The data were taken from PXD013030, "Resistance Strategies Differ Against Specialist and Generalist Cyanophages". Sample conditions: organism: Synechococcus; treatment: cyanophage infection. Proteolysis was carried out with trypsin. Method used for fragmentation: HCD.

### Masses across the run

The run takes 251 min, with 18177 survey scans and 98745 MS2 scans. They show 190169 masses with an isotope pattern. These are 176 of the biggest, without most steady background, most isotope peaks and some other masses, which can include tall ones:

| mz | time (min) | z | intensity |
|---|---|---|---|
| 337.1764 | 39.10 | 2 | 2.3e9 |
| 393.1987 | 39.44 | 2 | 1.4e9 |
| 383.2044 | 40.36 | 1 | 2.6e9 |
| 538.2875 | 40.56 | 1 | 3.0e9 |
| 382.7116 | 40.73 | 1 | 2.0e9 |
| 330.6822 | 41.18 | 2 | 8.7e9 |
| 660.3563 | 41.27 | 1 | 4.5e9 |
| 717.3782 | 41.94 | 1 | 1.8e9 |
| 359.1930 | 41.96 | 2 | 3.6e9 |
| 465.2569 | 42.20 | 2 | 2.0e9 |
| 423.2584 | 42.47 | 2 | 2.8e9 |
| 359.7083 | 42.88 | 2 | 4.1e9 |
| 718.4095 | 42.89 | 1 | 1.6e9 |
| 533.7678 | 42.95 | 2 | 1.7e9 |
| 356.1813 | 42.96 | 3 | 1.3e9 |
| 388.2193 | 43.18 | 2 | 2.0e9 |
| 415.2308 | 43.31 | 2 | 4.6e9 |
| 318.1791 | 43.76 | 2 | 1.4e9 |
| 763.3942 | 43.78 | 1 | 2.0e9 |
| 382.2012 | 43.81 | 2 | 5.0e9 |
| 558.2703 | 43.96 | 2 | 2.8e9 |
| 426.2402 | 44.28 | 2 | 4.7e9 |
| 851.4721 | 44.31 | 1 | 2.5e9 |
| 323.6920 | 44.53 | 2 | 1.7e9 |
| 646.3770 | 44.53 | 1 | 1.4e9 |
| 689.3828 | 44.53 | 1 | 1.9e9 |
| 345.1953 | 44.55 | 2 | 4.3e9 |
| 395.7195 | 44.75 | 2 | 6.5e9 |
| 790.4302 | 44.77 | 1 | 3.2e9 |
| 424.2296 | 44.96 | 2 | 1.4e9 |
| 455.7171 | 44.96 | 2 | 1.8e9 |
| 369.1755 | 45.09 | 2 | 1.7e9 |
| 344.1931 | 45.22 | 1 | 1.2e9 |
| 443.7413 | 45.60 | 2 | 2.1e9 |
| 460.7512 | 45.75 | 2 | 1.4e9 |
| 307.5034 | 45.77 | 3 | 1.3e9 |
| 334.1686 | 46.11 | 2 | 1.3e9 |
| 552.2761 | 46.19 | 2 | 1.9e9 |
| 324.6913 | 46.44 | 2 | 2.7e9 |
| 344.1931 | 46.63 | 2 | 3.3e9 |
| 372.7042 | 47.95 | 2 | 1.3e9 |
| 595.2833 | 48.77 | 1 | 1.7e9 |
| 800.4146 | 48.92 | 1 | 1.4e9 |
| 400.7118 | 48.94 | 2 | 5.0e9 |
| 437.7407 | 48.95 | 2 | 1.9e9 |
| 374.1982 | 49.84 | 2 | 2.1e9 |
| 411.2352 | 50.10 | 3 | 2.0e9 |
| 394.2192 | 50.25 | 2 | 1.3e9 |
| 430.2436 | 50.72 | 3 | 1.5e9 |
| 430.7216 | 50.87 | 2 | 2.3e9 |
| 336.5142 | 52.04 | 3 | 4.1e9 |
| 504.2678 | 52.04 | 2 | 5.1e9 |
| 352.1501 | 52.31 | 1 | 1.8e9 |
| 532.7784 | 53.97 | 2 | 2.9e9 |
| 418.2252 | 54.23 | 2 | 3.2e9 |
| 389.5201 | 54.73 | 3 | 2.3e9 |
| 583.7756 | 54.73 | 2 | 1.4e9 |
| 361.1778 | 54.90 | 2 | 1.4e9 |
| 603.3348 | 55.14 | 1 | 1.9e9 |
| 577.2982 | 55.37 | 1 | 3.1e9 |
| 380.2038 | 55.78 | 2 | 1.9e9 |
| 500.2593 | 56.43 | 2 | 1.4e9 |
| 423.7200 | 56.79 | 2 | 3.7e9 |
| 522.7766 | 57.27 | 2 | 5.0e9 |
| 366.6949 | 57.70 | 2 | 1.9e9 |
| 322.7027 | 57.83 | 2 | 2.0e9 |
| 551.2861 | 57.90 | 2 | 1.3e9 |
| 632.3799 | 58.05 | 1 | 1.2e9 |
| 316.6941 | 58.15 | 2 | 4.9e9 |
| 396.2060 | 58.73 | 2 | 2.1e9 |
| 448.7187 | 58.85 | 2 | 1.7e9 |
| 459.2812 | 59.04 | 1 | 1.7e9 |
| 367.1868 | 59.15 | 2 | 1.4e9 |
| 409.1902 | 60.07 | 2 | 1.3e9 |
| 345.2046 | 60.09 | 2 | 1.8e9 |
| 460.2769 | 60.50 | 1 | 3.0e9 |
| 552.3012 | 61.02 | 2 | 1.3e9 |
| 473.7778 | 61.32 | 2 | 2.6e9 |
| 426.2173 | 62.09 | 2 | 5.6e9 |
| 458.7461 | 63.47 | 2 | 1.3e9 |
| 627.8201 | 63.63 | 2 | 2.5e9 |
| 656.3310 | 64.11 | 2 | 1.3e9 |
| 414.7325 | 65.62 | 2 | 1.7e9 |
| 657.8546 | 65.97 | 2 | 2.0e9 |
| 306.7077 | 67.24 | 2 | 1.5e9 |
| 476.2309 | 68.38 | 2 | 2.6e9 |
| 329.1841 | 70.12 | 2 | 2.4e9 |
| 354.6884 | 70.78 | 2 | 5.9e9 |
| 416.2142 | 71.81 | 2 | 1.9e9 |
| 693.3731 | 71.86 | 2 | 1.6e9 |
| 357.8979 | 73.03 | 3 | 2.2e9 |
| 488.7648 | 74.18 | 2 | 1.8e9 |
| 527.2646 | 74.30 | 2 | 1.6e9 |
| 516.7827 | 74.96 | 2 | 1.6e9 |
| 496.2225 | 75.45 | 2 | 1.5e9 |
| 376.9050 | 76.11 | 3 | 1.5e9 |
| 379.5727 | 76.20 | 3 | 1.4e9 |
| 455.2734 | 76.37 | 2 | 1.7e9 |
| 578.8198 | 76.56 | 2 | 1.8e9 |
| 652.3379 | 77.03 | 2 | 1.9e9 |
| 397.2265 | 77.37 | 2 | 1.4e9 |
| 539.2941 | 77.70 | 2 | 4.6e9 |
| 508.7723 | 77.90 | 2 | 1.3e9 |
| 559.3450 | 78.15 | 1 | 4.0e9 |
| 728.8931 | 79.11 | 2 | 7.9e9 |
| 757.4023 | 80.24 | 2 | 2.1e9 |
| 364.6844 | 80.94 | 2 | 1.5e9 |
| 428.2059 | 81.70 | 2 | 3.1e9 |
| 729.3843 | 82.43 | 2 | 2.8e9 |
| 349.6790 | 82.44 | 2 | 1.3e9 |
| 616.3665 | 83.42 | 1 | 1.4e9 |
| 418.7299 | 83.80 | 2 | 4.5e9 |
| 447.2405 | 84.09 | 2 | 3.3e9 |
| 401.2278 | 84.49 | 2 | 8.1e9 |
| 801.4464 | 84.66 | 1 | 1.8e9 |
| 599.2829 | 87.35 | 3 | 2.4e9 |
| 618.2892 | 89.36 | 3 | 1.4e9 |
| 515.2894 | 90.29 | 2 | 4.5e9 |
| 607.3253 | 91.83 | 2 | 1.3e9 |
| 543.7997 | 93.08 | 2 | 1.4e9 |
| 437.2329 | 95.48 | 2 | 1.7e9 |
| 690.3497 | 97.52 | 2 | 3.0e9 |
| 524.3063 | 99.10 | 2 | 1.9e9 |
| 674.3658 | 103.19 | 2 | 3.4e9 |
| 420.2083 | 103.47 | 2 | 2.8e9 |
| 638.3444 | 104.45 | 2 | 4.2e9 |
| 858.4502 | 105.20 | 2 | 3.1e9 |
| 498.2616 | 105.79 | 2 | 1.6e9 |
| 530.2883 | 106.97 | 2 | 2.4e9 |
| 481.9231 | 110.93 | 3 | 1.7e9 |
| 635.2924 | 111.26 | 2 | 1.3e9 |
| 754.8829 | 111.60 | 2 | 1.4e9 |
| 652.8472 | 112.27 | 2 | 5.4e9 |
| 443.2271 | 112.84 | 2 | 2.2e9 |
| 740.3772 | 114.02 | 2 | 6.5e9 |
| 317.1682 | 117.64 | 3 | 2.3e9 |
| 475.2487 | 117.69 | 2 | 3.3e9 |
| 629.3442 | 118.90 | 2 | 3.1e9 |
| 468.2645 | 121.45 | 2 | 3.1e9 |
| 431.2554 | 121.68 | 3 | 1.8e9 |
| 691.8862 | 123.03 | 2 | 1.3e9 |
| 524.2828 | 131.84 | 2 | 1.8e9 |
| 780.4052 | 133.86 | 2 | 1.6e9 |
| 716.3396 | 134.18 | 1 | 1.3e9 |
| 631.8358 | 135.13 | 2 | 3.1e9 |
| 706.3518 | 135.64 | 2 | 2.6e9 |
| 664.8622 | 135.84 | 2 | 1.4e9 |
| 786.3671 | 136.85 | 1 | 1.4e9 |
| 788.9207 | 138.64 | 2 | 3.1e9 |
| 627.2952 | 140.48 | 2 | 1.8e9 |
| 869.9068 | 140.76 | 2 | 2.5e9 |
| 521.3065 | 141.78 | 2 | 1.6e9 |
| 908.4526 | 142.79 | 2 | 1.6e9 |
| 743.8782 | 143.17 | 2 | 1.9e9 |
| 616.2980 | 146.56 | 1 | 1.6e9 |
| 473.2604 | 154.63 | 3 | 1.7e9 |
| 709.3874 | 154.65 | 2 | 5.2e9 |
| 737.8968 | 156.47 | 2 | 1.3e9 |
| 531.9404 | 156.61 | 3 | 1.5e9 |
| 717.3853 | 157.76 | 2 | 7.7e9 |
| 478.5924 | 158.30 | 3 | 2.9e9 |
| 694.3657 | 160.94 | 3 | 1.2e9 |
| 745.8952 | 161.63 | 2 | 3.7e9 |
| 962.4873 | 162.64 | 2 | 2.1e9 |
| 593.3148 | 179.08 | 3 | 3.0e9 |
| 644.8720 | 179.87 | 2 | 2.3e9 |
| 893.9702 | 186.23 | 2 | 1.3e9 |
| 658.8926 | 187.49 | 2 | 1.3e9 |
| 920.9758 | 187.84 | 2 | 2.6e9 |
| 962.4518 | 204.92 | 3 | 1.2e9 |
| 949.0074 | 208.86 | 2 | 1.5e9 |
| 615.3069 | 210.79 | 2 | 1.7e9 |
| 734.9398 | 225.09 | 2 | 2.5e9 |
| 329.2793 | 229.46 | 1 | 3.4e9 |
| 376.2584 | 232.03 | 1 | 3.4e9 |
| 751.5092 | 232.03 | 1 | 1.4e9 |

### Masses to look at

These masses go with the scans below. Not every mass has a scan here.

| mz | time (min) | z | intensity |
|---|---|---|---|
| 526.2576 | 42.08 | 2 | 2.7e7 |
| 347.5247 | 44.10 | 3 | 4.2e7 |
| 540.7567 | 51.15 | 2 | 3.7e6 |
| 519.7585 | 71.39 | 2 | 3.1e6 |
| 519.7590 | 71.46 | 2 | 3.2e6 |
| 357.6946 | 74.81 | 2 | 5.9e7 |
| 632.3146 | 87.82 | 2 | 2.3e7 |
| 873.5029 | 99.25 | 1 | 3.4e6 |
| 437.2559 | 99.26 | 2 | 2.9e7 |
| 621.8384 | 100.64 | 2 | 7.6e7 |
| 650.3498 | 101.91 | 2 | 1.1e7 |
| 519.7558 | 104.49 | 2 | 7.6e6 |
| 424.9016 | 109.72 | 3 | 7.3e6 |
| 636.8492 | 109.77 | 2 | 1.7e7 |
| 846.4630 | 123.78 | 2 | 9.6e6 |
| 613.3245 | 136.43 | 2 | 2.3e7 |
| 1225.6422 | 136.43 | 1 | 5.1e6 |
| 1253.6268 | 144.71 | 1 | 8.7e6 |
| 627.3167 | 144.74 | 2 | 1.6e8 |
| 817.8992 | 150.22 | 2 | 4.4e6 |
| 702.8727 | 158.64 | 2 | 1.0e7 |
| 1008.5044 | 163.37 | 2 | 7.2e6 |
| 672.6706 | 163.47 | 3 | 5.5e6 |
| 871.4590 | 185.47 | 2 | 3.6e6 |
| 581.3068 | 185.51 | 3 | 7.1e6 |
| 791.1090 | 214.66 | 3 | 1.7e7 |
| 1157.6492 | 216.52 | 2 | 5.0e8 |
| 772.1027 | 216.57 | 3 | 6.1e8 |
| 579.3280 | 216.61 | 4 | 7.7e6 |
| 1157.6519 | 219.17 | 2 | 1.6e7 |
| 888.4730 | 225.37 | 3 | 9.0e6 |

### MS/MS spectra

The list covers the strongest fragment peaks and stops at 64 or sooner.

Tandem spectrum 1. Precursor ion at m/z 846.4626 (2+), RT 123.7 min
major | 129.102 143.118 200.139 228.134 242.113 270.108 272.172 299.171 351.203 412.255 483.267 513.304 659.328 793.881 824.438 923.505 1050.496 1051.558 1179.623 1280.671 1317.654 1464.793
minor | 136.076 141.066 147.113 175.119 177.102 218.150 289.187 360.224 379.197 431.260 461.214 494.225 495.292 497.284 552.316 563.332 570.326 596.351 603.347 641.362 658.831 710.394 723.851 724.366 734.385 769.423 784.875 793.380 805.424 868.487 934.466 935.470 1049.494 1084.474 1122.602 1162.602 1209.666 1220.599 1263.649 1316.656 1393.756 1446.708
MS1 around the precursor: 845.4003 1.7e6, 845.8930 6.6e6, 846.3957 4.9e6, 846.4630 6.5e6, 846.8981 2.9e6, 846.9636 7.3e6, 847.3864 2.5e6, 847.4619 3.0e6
Fragment matches: 175.119 -> y(1) +R, 272.172 -> y(2) +P, 483.267 -> y(4) +PN, 596.351 -> y(5) +L, 710.394 -> y(6) +N, 824.438 -> y(7) +N, 923.505 -> y(8) +V, 1051.558 -> y(9) +Q, 1122.602 -> y(10) +A, 1179.623 -> y(11) +G, 1280.671 -> y(12) +T, 1393.756 -> y(13) +L, 1464.793 -> y(14) +A, 228.134 -> b(2) +[+57.0215]-VA, 299.171 -> b(3) +A, 412.255 -> b(4) +L, 513.304 -> b(5) +T, 570.326 -> b(6) +G, 641.362 -> b(7) +A, 769.423 -> b(8) +Q, 868.487 -> b(9) +V, 1209.666 -> b(12) +NNL, 1162.602 -> y(11)-NH3, 1263.649 -> y(12)-NH3, 495.292 -> b(5)-H2O, 552.316 -> b(6)-H2O, 129.102 -> a(1), 200.139 -> a(2)
Top hit: [+57.0215]-VAALTGAQVNNLPNPR
Chance of being right: 65%
Alternative assignments: none of these 35%

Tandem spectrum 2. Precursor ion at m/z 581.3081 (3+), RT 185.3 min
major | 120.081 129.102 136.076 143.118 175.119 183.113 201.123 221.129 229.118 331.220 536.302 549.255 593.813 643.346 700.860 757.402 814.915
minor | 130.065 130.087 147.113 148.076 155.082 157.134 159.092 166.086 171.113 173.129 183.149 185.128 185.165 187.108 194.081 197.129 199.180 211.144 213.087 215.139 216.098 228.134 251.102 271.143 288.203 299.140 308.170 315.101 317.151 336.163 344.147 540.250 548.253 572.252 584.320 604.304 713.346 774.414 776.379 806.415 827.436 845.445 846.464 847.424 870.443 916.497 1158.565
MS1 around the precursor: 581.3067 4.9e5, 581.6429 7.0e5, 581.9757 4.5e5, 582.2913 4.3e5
Fragment matches: 175.119 -> y(1) +R, 331.220 -> y(2) +R, 536.302 -> y(9) 2+, 593.813 -> y(10) 2+ +D, 643.346 -> y(11) 2+ +V, 700.860 -> y(12) 2+ +D, 757.402 -> y(13) 2+ +L, 814.915 -> y(14) 2+ +D, 229.118 -> b(2) +LD, 870.443 -> y(7)-NH3, 201.123 -> a(2), 157.134 -> int. AI-CO, 185.128 -> int. AI, 344.147 -> int. DLD
Top hit: LDLDVDAIQAELDRR
Chance of being right: 99%

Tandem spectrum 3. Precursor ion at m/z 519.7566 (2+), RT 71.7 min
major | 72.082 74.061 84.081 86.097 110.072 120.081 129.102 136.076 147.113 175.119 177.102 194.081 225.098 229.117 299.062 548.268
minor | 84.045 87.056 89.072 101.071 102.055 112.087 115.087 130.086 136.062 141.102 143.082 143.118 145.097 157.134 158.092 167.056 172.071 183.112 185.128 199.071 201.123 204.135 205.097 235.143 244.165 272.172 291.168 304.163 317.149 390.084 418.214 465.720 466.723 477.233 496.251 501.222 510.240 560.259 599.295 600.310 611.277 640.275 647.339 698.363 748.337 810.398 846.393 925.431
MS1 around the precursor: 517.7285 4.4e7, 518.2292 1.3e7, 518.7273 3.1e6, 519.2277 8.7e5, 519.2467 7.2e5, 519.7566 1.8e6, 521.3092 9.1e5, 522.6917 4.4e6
Fragment matches: 147.113 -> y(1) +K, 291.168 -> y(3) +GS, 477.233 -> y(5) +AD, 548.268 -> y(6) +A, 647.339 -> y(7) +V, 810.398 -> y(8) +Y, 925.431 -> y(9) +D, 229.117 -> b(2) +LD, 748.337 -> b(7), 129.102 -> y(1)-H2O, 130.086 -> y(1)-NH3, 201.123 -> a(2), 72.082 -> immonium V, 84.081 -> immonium K-NH3, 86.097 -> immonium L/I, 136.076 -> immonium Y
Top hit: LDYVAADGSK
Chance of being right: 99%

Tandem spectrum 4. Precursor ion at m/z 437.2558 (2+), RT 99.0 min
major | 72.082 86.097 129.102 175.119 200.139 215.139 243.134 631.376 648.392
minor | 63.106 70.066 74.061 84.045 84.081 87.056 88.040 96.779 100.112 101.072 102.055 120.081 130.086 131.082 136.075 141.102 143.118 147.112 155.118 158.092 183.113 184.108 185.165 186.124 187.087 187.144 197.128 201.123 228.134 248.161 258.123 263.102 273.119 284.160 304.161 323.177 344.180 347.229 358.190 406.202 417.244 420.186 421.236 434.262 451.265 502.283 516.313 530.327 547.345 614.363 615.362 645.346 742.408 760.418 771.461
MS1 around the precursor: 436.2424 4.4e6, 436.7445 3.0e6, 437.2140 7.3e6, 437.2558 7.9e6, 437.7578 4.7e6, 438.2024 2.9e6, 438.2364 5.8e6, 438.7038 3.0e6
Fragment matches: 175.119 -> y(1) +R, 304.161 -> y(2) +E, 417.244 -> y(3) +L, 530.327 -> y(4) +I, 631.376 -> y(5) +T, 760.418 -> y(6) +E, 243.134 -> b(2) +LE, 344.180 -> b(3) +T, 158.092 -> y(1)-NH3, 742.408 -> y(6)-H2O, 215.139 -> a(2), 74.061 -> immonium T, 84.045 -> immonium E-H2O, 86.097 -> immonium L/I, 102.055 -> immonium E
Top hit: LETILER
Chance of being right: 99%

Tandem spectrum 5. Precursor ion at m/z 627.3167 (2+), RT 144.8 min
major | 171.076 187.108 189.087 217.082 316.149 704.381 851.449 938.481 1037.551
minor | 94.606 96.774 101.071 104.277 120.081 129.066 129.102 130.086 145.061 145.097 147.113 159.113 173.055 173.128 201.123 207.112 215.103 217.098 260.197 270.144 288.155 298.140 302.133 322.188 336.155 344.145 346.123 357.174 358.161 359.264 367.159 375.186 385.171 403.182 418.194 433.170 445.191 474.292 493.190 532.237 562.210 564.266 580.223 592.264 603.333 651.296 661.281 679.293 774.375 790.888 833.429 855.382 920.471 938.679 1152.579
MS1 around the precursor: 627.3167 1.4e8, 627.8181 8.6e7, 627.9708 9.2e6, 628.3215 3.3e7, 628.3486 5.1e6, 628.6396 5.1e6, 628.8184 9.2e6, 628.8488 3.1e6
Fragment matches: 147.113 -> y(1) +K, 260.197 -> y(2) +L, 359.264 -> y(3) +V, 474.292 -> y(4) +D, 603.333 -> y(5) +E, 704.381 -> y(6) +T, 851.449 -> y(7) +F, 938.481 -> y(8) +S, 1037.551 -> y(9) +V, 1152.579 -> y(10) +D, 217.082 -> b(2) +TD, 316.149 -> b(3) +V, 403.182 -> b(4) +S, 651.296 -> b(6) +FT, 129.102 -> y(1)-H2O, 130.086 -> y(1)-NH3, 920.471 -> y(8)-H2O, 298.140 -> b(3)-H2O, 385.171 -> b(4)-H2O, 532.237 -> b(5)-H2O, 189.087 -> a(2), 288.155 -> a(3), 375.186 -> a(4), 159.113 -> int. VS-CO, 187.108 -> int. VS, 215.103 -> int. DV, 302.133 -> int. DVS, 336.155 -> int. SFT, 344.145 -> int. EDV, 346.123 -> int. TED, 445.191 -> int. TEDV, 493.190 -> int. FTED, 120.081 -> immonium F
Top hit: TDVSFTEDVLK
Chance of being right: 99%

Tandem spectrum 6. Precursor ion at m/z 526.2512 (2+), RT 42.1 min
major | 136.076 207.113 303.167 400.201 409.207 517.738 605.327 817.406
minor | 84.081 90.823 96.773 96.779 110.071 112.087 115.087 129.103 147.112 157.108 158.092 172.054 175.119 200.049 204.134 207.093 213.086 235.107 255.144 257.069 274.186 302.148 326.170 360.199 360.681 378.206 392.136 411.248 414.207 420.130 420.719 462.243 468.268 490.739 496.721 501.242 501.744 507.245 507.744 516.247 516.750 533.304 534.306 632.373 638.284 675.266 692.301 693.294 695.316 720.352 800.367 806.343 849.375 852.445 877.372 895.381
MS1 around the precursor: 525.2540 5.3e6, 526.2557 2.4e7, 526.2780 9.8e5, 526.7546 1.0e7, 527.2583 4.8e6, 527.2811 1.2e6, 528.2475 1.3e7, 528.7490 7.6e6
Fragment matches: 175.119 -> y(1) +R, 360.199 -> y(3) +NA, 638.284 -> y(5) +YD, 895.381 -> y(7) +QE, 414.207 -> b(3) +RQE, 692.301 -> b(5) +YD, 806.343 -> b(6) +N, 877.372 -> b(7) +A, 157.108 -> y(1)-H2O, 158.092 -> y(1)-NH3, 675.266 -> b(5)-NH3, 517.738 -> precursor-NH3 2+, 112.087 -> immonium R-NH3, 136.076 -> immonium Y
Top hit: RQEYDNAR
Chance of being right: 55%
Alternative assignments: none of these 45%

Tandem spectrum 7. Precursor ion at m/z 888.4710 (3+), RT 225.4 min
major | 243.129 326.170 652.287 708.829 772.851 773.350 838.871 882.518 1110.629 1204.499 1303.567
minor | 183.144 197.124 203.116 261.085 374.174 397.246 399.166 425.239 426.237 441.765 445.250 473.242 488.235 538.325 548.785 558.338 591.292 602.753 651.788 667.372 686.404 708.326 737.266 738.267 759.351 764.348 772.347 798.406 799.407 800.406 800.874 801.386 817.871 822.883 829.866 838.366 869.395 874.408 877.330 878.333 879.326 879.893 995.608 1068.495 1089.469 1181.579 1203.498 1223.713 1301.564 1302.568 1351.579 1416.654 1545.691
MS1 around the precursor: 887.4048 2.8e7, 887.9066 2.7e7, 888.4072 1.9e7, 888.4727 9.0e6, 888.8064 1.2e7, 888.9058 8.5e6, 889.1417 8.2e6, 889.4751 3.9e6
Fragment matches: 445.250 -> y(5), 558.338 -> y(6) +L, 686.404 -> y(7) +Q, 882.518 -> y(9) +PV, 441.765 -> y(9) 2+, 995.608 -> y(10) +I, 1110.629 -> y(11) +D, 1223.713 -> y(12) +L, 869.395 -> b(9), 1068.495 -> b(11) +QA, 1181.579 -> b(12) +I, 326.170 -> int. EPV, 425.239 -> int. DIPV
Top hit: GEPVNDSAVQAITSALDIPVQLGGGVR
Chance of being right: 90%

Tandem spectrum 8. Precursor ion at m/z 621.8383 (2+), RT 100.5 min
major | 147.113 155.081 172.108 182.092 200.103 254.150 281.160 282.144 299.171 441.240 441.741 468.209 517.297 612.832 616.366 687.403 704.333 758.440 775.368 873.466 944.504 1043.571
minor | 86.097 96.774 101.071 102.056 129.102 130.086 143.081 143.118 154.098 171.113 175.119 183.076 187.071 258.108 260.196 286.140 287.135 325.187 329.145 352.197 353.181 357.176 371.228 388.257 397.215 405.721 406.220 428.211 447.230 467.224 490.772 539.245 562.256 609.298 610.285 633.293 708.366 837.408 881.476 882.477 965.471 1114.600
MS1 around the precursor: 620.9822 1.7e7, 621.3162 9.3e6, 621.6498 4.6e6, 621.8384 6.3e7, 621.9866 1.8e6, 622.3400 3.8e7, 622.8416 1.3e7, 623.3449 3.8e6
Fragment matches: 147.113 -> y(1) +K, 260.196 -> y(2) +I, 388.257 -> y(3) +Q, 517.297 -> y(4) +E, 616.366 -> y(5) +V, 687.403 -> y(6) +A, 758.440 -> y(7) +A, 873.466 -> y(8) +D, 944.504 -> y(9) +A, 1043.571 -> y(10) +V, 1114.600 -> y(11) +A, 200.103 -> b(2) +QA, 299.171 -> b(3) +V, 129.102 -> y(1)-H2O, 130.086 -> y(1)-NH3, 371.228 -> y(3)-NH3, 182.092 -> b(2)-H2O, 183.076 -> b(2)-NH3, 281.160 -> b(3)-H2O, 282.144 -> b(3)-NH3, 352.197 -> b(4)-H2O, 353.181 -> b(4)-NH3, 467.224 -> b(5)-H2O, 468.209 -> b(5)-NH3, 539.245 -> b(6)-NH3, 609.298 -> b(7)-H2O, 610.285 -> b(7)-NH3, 708.366 -> b(8)-H2O, 837.408 -> b(9)-H2O, 965.471 -> b(10)-H2O, 101.071 -> a(1), 172.108 -> a(2), 612.832 -> precursor-H2O 2+, 143.081 -> int. AA, 143.118 -> int. AV-CO, 171.113 -> int. AV, 187.071 -> int. AD, 258.108 -> int. EQ, 286.140 -> int. VAD, 329.145 -> int. ADAA, 357.176 -> int. VEQ, 428.211 -> int. AVEQ, 86.097 -> immonium L/I, 102.056 -> immonium E
Top hit: QAVADAAVEQIK
Chance of being right: 99%

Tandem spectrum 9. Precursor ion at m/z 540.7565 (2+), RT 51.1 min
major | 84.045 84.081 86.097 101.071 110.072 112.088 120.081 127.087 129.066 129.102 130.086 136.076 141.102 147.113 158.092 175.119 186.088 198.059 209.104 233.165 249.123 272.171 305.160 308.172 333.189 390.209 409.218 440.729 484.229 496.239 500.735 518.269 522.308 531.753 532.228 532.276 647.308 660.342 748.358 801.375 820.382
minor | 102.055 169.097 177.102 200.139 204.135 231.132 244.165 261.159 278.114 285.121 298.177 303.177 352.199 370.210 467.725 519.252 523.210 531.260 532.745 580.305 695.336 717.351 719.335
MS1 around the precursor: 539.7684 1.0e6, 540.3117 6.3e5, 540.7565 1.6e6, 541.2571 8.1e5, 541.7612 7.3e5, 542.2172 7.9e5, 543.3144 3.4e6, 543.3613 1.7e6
Fragment matches: 175.119 -> y(1) +R, 303.177 -> y(2) +Q, 390.209 -> y(3) +S, 518.269 -> y(4) +Q, 647.308 -> y(5) +E, 748.358 -> y(6) +T, 129.066 -> b(2) +AG, 186.088 -> b(3) +G, 467.725 -> y(8)-H2O 2+, 101.071 -> a(2), 158.092 -> a(3), 531.753 -> precursor-H2O 2+, 84.045 -> immonium E-H2O, 102.055 -> immonium E, 112.088 -> immonium R-NH3, 120.081 -> immonium F
Top hit: AGGFTEQSQR
Chance of being right: 99%

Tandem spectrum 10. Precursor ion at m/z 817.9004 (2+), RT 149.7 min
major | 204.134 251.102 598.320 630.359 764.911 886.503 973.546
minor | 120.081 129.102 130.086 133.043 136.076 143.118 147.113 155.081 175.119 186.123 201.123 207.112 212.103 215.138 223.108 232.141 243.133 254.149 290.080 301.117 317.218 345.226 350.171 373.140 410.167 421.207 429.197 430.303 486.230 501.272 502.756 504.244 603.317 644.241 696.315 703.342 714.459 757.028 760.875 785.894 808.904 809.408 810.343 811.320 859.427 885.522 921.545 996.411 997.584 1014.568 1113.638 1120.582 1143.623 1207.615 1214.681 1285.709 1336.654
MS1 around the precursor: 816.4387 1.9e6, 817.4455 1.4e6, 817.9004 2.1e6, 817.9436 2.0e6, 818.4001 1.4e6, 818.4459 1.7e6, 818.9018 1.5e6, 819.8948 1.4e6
Fragment matches: 175.119 -> y(1) +R, 232.141 -> y(2) +G, 345.226 -> y(3) +L, 630.359 -> y(6) +GEV, 973.546 -> y(9) +PFV, 1120.582 -> y(10) +M[+15.9949], 1207.615 -> y(11) +S, 1336.654 -> y(12) +E, 760.875 -> y(14) 2+ +PS, 212.103 -> b(2) +NP, 1143.623 -> y(11)-CH4SO, 703.342 -> y(13)-H2O 2+, 410.167 -> b(4)-H2O, 644.241 -> b(6)-H2O, 785.894 -> precursor-CH4SO 2+, 120.081 -> immonium F
Top hit: NPSESM[+15.9949]PFVGEVLGR
Chance of being right: 99%

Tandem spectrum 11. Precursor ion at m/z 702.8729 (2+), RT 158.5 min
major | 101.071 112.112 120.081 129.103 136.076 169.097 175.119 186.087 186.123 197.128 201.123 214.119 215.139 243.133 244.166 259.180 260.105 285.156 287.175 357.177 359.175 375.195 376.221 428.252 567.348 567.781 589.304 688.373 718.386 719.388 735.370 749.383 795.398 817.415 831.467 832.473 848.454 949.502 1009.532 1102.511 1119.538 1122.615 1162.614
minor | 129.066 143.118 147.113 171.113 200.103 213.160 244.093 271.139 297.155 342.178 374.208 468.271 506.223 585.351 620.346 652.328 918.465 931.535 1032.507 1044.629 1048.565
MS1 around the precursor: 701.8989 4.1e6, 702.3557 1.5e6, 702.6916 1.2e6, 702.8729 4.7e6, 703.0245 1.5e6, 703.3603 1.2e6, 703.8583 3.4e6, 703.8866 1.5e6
Fragment matches: 147.113 -> y(1) +K, 376.221 -> y(4) +GTA, 620.346 -> y(6) +ML, 735.370 -> y(7) +D, 848.454 -> y(8) +I, 949.502 -> y(9) +T, 1048.565 -> y(10) +V, 1162.614 -> y(11) +N, 243.133 -> b(2) +LE, 357.177 -> b(3) +N, 129.103 -> y(1)-H2O, 201.123 -> y(2)-NH3, 215.139 -> a(2), 428.252 -> int. NVTI
Top hit: LENVTIDMLGTAK
Chance of being right: 99%

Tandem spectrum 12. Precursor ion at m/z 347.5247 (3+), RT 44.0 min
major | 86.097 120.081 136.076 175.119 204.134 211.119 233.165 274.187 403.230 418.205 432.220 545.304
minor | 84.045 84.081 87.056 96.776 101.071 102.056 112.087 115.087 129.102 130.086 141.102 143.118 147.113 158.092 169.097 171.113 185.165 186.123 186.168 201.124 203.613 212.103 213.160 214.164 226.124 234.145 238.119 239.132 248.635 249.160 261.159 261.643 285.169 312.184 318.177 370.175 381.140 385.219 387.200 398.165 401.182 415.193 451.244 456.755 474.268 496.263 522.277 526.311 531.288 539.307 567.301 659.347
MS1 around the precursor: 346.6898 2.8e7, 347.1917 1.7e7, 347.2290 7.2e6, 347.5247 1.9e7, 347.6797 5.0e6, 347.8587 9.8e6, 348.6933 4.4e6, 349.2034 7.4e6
Fragment matches: 175.119 -> y(1) +R, 274.187 -> y(2) +V, 403.230 -> y(3) +E, 474.268 -> y(4) +A, 545.304 -> y(5) +A, 659.347 -> y(6) +N, 456.755 -> y(8) 2+ +RP, 285.169 -> b(2) +[+57.0215]-AR, 496.263 -> b(4) +PN, 248.635 -> b(4) 2+, 567.301 -> b(5) +A, 158.092 -> y(1)-NH3, 385.219 -> y(3)-H2O, 101.071 -> a(1), 539.307 -> a(5), 84.045 -> immonium E-H2O, 87.056 -> immonium N, 102.056 -> immonium E, 112.087 -> immonium R-NH3
Top hit: [+57.0215]-ARPNAAEVR
Chance of being right: 80%
Alternative assignments: none of these 20%

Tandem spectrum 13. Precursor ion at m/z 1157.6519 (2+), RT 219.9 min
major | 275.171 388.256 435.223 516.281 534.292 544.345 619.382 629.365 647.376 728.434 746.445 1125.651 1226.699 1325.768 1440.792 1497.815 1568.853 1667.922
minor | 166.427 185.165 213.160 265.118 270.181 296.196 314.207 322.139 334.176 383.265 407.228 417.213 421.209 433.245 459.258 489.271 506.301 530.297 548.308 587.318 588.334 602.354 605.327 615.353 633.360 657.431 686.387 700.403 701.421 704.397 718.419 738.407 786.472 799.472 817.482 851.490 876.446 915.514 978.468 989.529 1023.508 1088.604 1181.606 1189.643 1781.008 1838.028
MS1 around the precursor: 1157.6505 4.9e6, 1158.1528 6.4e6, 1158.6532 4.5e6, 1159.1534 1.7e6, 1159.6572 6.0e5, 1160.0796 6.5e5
Fragment matches: 275.171 -> y(3) +GAK, 388.256 -> y(4) +I, 544.345 -> y(6) +GV, 657.431 -> y(7) +I, 786.472 -> y(8) +E, 915.514 -> y(9) +E, 1125.651 -> y(11) +PI, 1226.699 -> y(12) +T, 1325.768 -> y(13) +V, 1440.792 -> y(14) +D, 1497.815 -> y(15) +G, 1568.853 -> y(16) +A, 1667.922 -> y(17) +V, 1781.008 -> y(18) +I, 1838.028 -> y(19) +G, 213.160 -> b(2) +LV, 314.207 -> b(3) +T, 534.292 -> b(5) +YG, 647.376 -> b(6) +I, 746.445 -> b(7) +V, 817.482 -> b(8) +A, 989.529 -> b(10) +GD, 1088.604 -> b(11) +V, 1189.643 -> b(12) +T, 296.196 -> b(3)-H2O, 459.258 -> b(4)-H2O, 516.281 -> b(5)-H2O, 629.365 -> b(6)-H2O, 728.434 -> b(7)-H2O, 799.472 -> b(8)-H2O, 185.165 -> a(2), 506.301 -> a(5), 619.382 -> a(6), 265.118 -> int. TY, 270.181 -> int. GIV, 322.139 -> int. TYG, 334.176 -> int. YGI, 383.265 -> int. IGVI, 421.209 -> int. VTYG, 433.245 -> int. YGIV, 435.223 -> int. TYGI
Top hit: LVTYGIVAGDVTPIEEIGVIGAK
Chance of being right: 99%

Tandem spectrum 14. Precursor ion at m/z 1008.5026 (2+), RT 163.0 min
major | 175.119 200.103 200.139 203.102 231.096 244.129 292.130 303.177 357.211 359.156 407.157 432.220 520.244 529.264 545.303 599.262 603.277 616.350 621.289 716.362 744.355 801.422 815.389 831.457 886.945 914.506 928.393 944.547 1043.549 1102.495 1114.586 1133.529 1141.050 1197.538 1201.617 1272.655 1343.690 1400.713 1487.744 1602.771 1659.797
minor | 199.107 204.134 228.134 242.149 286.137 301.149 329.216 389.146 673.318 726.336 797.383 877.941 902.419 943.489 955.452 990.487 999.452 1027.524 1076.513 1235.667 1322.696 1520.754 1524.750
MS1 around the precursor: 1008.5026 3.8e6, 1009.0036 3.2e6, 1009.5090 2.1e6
Fragment matches: 175.119 -> y(1) +R, 303.177 -> y(2) +Q, 432.220 -> y(3) +E, 545.303 -> y(4) +L, 801.422 -> y(7) +GQA, 914.506 -> y(8) +L, 1043.549 -> y(9) +E, 1114.586 -> y(10) +A, 1201.617 -> y(11) +S, 1272.655 -> y(12) +A, 1343.690 -> y(13) +A, 1400.713 -> y(14) +G, 1487.744 -> y(15) +S, 1602.771 -> y(16) +D, 1659.797 -> y(17) +G, 886.945 -> y(18) 2+ +I, 244.129 -> b(3) +SGV, 357.211 -> b(4) +I, 529.264 -> b(6) +GD, 673.318 -> b(8) +SG, 744.355 -> b(9) +A, 815.389 -> b(10) +A, 902.419 -> b(11) +S, 1102.495 -> b(13) +AE, 877.941 -> y(18)-H2O 2+, 726.336 -> b(9)-H2O, 797.383 -> b(10)-H2O, 955.452 -> b(12)-H2O, 329.216 -> a(4), 716.362 -> a(9), 200.103 -> int. QA, 286.137 -> int. IGD, 301.149 -> int. AASA, 359.156 -> int. ASAE
Top hit: SGVIGDSGAASAELGQALEQR
Chance of being right: 99%

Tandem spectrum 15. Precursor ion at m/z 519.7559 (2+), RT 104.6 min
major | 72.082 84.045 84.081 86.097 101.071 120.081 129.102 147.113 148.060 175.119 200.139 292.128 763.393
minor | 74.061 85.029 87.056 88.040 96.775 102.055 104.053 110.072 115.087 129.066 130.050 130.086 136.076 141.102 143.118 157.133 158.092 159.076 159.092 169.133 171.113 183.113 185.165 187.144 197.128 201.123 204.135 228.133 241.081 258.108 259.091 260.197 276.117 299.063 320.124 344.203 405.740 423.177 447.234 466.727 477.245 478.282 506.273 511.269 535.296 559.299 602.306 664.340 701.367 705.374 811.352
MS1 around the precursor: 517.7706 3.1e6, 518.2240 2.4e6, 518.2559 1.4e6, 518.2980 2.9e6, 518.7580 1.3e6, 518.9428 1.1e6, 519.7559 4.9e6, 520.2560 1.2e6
Fragment matches: 148.060 -> y(1) +E, 276.117 -> y(2) +Q, 228.133 -> b(2) +NL, 478.282 -> b(4) +LH, 535.296 -> b(5) +G, 763.393 -> b(7) +PM, 130.050 -> y(1)-H2O, 258.108 -> y(2)-H2O, 259.091 -> y(2)-NH3, 87.056 -> a(1), 200.139 -> a(2), 423.177 -> int. HGPM, 84.045 -> immonium E-H2O, 86.097 -> immonium L/I, 101.071 -> immonium Q, 102.055 -> immonium E, 104.053 -> immonium M, 110.072 -> immonium H
Top hit: NLLHGPMQE
Chance of being right: 75%
Alternative assignments: none of these 25%

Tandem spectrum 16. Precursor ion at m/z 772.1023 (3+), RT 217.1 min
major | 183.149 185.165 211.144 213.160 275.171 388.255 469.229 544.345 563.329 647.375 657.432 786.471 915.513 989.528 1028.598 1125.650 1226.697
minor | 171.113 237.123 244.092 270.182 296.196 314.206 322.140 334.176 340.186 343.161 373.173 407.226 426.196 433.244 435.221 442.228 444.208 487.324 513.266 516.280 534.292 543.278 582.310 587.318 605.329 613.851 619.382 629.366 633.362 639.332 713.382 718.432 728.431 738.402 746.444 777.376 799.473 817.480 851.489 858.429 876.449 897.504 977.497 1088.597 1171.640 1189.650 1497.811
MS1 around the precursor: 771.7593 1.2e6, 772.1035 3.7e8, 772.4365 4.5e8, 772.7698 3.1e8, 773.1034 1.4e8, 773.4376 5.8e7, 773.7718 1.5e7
Same neutral mass as scan 13, at another charge, but 3 min earlier. Recurring here: scan 13's y(4), y(6), y(7), y(8), y(9), y(11), y(12) and y(15).
Fragment matches: 275.171 -> y(3) +GAK, 388.255 -> y(4) +I, 487.324 -> y(5) +V, 544.345 -> y(6) +G, 657.432 -> y(7) +I, 786.471 -> y(8) +E, 915.513 -> y(9) +E, 1028.598 -> y(10) +I, 1125.650 -> y(11) +P, 563.329 -> y(11) 2+, 1226.697 -> y(12) +T, 613.851 -> y(12) 2+, 1497.811 -> y(15) +GDV, 213.160 -> b(2) +LV, 314.206 -> b(3) +T, 534.292 -> b(5) +YG, 647.375 -> b(6) +I, 746.444 -> b(7) +V, 817.480 -> b(8) +A, 989.528 -> b(10) +GD, 1088.597 -> b(11) +V, 1189.650 -> b(12) +T, 897.504 -> y(9)-H2O, 296.196 -> b(3)-H2O, 516.280 -> b(5)-H2O, 629.366 -> b(6)-H2O, 728.431 -> b(7)-H2O, 799.473 -> b(8)-H2O, 1171.640 -> b(12)-H2O, 185.165 -> a(2), 619.382 -> a(6), 171.113 -> int. GI, 183.149 -> int. PI-CO, 211.144 -> int. PI, 244.092 -> int. AGD, 270.182 -> int. GIV, 322.140 -> int. TYG, 334.176 -> int. YGI, 340.186 -> int. PIE, 343.161 -> int. VAGD, 373.173 -> int. GDVT, 433.244 -> int. YGIV, 435.221 -> int. TYGI, 469.229 -> int. PIEE, 582.310 -> int. PIEEI, 639.332 -> int. PIEEIG
Top hit: LVTYGIVAGDVTPIEEIGVIGAK
Chance of being right: 99%

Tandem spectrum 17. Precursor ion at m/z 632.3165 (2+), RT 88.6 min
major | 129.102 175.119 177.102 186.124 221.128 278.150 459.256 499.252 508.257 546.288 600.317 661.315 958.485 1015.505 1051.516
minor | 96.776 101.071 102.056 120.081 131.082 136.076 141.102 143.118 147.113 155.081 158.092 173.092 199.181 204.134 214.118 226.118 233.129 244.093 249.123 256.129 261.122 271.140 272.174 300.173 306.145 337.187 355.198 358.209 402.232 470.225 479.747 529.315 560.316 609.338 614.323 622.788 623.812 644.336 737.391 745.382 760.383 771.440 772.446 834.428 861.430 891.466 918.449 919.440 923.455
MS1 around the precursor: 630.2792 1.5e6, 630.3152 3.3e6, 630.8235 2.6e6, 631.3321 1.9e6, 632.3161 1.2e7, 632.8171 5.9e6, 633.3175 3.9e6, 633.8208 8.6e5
Fragment matches: 204.134 -> y(1) +K[+57.0215], 459.256 -> y(4) +PGT, 546.288 -> y(5) +S, 661.315 -> y(6) +D, 760.383 -> y(7) +V, 861.430 -> y(8) +T, 918.449 -> y(9) +G, 1015.505 -> y(10) +P, 508.257 -> y(10) 2+, 249.123 -> b(2) +TF, 186.124 -> y(1)-H2O, 499.252 -> y(10)-H2O 2+, 221.128 -> a(2), 256.129 -> int. PGT, 355.198 -> int. PGTV, 470.225 -> int. PGTVD, 120.081 -> immonium F
Top hit: TFPGTVDSPGTK[+57.0215]
Chance of being right: 45%
Alternative assignments: none of these 55%

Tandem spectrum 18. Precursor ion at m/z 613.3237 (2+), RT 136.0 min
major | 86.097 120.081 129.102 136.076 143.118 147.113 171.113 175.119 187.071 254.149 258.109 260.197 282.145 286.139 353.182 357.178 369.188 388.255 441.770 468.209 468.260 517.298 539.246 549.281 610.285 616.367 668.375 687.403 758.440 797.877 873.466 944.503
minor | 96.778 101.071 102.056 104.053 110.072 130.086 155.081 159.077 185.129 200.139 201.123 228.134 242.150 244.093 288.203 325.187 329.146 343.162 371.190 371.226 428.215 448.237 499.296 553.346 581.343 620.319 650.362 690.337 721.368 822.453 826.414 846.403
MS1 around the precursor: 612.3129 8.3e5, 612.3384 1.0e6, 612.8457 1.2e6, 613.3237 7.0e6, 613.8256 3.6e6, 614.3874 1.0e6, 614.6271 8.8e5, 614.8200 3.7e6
Against scan 8, this peptide measures about 17.03 Da lighter. Shared peaks include scan 8's y(2), y(3), y(4), y(5), y(6), y(7), y(8) and y(9). Moved by the same mass: scan 8's b(3) to 282.145.
Fragment matches: 147.113 -> y(1) +K, 260.197 -> y(2) +I, 388.255 -> y(3) +Q, 517.298 -> y(4) +E, 616.367 -> y(5) +V, 687.403 -> y(6) +A, 758.440 -> y(7) +A, 873.466 -> y(8) +D, 944.503 -> y(9) +A, 282.145 -> b(3) +[-17.0265]-QAV, 353.182 -> b(4) +A, 468.209 -> b(5) +D, 539.246 -> b(6) +A, 610.285 -> b(7) +A, 129.102 -> y(1)-H2O, 130.086 -> y(1)-NH3, 371.226 -> y(3)-NH3, 155.081 -> a(2), 254.149 -> a(3), 325.187 -> a(4), 143.118 -> int. AV-CO, 159.077 -> int. AD-CO, 171.113 -> int. AV, 187.071 -> int. AD, 242.150 -> int. QI, 258.109 -> int. EQ, 286.139 -> int. VAD, 329.146 -> int. ADAA, 357.178 -> int. VEQ, 371.190 -> int. EQI, 428.215 -> int. AVEQ, 86.097 -> immonium L/I, 101.071 -> immonium Q, 102.056 -> immonium E
Top hit: [-17.0265]-QAVADAAVEQIK
Chance of being right: 99%

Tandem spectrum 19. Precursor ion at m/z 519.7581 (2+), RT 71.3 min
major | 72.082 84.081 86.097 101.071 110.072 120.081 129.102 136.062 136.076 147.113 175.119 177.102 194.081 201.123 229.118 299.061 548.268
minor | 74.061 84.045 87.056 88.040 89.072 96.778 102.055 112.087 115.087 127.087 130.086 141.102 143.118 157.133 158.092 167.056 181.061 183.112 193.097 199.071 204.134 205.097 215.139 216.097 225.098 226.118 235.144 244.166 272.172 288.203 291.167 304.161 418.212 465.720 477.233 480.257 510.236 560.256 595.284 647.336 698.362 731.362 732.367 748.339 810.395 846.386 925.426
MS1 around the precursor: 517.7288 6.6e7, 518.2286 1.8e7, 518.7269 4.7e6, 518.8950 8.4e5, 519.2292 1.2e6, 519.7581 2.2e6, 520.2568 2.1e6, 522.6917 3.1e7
The same precursor as scan 3 and at about the same time. The peaks in common include that scan's b(2), y(1), y(3), y(5), y(6), y(7), y(8) and y(9).
Fragment matches: 147.113 -> y(1) +K, 291.167 -> y(3) +GS, 477.233 -> y(5) +AD, 548.268 -> y(6) +A, 647.336 -> y(7) +V, 810.395 -> y(8) +Y, 925.426 -> y(9) +D, 229.118 -> b(2) +LD, 129.102 -> y(1)-H2O, 130.086 -> y(1)-NH3, 201.123 -> a(2), 72.082 -> immonium V, 84.081 -> immonium K-NH3, 86.097 -> immonium L/I, 88.040 -> immonium D, 136.076 -> immonium Y
Top hit: LDYVAADGSK
Chance of being right: 99%

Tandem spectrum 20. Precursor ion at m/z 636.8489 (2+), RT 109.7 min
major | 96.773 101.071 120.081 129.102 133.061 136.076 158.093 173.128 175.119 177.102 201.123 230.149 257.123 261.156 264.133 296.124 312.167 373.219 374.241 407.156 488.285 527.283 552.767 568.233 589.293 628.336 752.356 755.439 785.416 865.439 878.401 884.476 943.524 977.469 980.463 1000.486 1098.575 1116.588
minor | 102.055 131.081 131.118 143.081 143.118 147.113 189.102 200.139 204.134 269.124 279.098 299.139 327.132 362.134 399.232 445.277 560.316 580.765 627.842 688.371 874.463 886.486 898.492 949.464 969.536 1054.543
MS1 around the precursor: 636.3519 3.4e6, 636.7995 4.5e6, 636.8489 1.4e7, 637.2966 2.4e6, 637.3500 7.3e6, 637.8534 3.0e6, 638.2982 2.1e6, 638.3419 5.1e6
Fragment matches: 175.119 -> y(1) +R, 488.285 -> y(4) +LAE, 874.463 -> y(8), 1116.588 -> y(10) +LE, 399.232 -> b(3) +RLE, 785.416 -> b(7), 898.492 -> b(8) +L, 969.536 -> b(9) +A, 1098.575 -> b(10) +E, 158.093 -> y(1)-NH3, 627.842 -> precursor-H2O 2+, 628.336 -> precursor-NH3 2+, 102.055 -> immonium E
Top hit: RLELASDLAER
Chance of being right: 99%

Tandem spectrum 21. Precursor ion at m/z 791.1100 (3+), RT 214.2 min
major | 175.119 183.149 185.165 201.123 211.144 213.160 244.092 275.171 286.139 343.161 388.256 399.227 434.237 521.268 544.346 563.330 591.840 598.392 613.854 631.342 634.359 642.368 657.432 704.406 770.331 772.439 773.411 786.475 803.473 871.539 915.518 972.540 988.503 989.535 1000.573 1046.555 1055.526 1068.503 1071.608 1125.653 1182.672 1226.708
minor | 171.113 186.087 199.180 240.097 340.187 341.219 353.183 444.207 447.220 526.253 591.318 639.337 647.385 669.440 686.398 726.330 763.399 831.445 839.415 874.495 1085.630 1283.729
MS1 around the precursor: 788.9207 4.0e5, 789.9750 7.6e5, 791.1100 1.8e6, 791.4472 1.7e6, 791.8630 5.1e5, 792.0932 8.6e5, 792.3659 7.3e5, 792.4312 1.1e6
Fragment matches: none
Top hit: none found

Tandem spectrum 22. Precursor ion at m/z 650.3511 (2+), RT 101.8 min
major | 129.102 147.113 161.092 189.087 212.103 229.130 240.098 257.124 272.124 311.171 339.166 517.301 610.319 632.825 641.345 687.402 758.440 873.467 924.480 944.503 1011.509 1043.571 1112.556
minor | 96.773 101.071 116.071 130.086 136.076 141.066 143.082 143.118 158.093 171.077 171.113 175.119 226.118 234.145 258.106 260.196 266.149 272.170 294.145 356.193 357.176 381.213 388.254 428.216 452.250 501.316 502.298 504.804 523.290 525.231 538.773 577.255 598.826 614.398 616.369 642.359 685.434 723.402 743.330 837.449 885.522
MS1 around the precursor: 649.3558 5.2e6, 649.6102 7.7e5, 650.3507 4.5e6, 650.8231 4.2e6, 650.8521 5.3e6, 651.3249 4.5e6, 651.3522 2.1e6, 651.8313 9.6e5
Fragment matches: 147.113 -> y(1) +K, 260.196 -> y(2) +I, 388.254 -> y(3) +Q, 517.301 -> y(4) +E, 616.369 -> y(5) +V, 687.402 -> y(6) +A, 758.440 -> y(7) +A, 873.467 -> y(8) +D, 944.503 -> y(9) +A, 1043.571 -> y(10) +V, 257.124 -> b(2) +[+57.0215]-QA, 356.193 -> b(3) +V, 129.102 -> y(1)-H2O, 130.086 -> y(1)-NH3, 240.098 -> b(2)-NH3, 339.166 -> b(3)-NH3, 525.231 -> b(5)-NH3, 158.093 -> a(1), 229.130 -> a(2), 641.345 -> precursor-H2O 2+, 143.082 -> int. AA, 143.118 -> int. AV-CO, 171.113 -> int. AV, 258.106 -> int. EQ, 357.176 -> int. VEQ, 428.216 -> int. AVEQ, 101.071 -> immonium Q
Top hit: [+57.0215]-QAVADAAVEQIK
Chance of being right: 50%
Alternative assignments: none of these 50%

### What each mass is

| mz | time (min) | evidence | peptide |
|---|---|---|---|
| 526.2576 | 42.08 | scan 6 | RQEYDNAR (uncertain) |
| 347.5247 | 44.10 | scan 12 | [+57.0215]-ARPNAAEVR (uncertain) |
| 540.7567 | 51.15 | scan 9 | AGGFTEQSQR |
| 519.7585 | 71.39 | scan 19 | LDYVAADGSK |
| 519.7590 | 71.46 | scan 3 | LDYVAADGSK |
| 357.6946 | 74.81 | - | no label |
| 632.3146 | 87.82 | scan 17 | TFPGTVDSPGTK[+57.0215] (only a guess) |
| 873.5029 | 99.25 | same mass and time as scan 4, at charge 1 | LETILER |
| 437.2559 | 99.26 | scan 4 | LETILER |
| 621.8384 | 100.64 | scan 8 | QAVADAAVEQIK |
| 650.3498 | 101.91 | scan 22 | [+57.0215]-QAVADAAVEQIK (only a guess) |
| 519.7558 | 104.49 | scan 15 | NLLHGPMQE (uncertain) |
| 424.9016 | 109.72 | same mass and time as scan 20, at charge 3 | RLELASDLAER |
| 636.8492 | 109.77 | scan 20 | RLELASDLAER |
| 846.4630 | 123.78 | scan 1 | [+57.0215]-VAALTGAQVNNLPNPR (uncertain) |
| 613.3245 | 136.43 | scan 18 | [-17.0265]-QAVADAAVEQIK |
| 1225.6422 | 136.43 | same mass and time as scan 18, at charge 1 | [-17.0265]-QAVADAAVEQIK |
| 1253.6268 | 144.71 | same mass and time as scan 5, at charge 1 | TDVSFTEDVLK |
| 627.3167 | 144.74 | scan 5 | TDVSFTEDVLK |
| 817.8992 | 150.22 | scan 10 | NPSESM[+15.9949]PFVGEVLGR |
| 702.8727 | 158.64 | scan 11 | LENVTIDMLGTAK |
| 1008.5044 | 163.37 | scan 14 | SGVIGDSGAASAELGQALEQR |
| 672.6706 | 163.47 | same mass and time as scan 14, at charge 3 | SGVIGDSGAASAELGQALEQR |
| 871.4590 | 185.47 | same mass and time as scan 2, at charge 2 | LDLDVDAIQAELDRR |
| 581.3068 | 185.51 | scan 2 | LDLDVDAIQAELDRR |
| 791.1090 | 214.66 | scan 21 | no label |
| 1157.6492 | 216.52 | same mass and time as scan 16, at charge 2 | LVTYGIVAGDVTPIEEIGVIGAK |
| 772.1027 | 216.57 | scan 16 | LVTYGIVAGDVTPIEEIGVIGAK |
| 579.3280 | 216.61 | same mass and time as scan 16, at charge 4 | LVTYGIVAGDVTPIEEIGVIGAK |
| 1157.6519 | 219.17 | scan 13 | LVTYGIVAGDVTPIEEIGVIGAK |
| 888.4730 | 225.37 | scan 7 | GEPVNDSAVQAITSALDIPVQLGGGVR |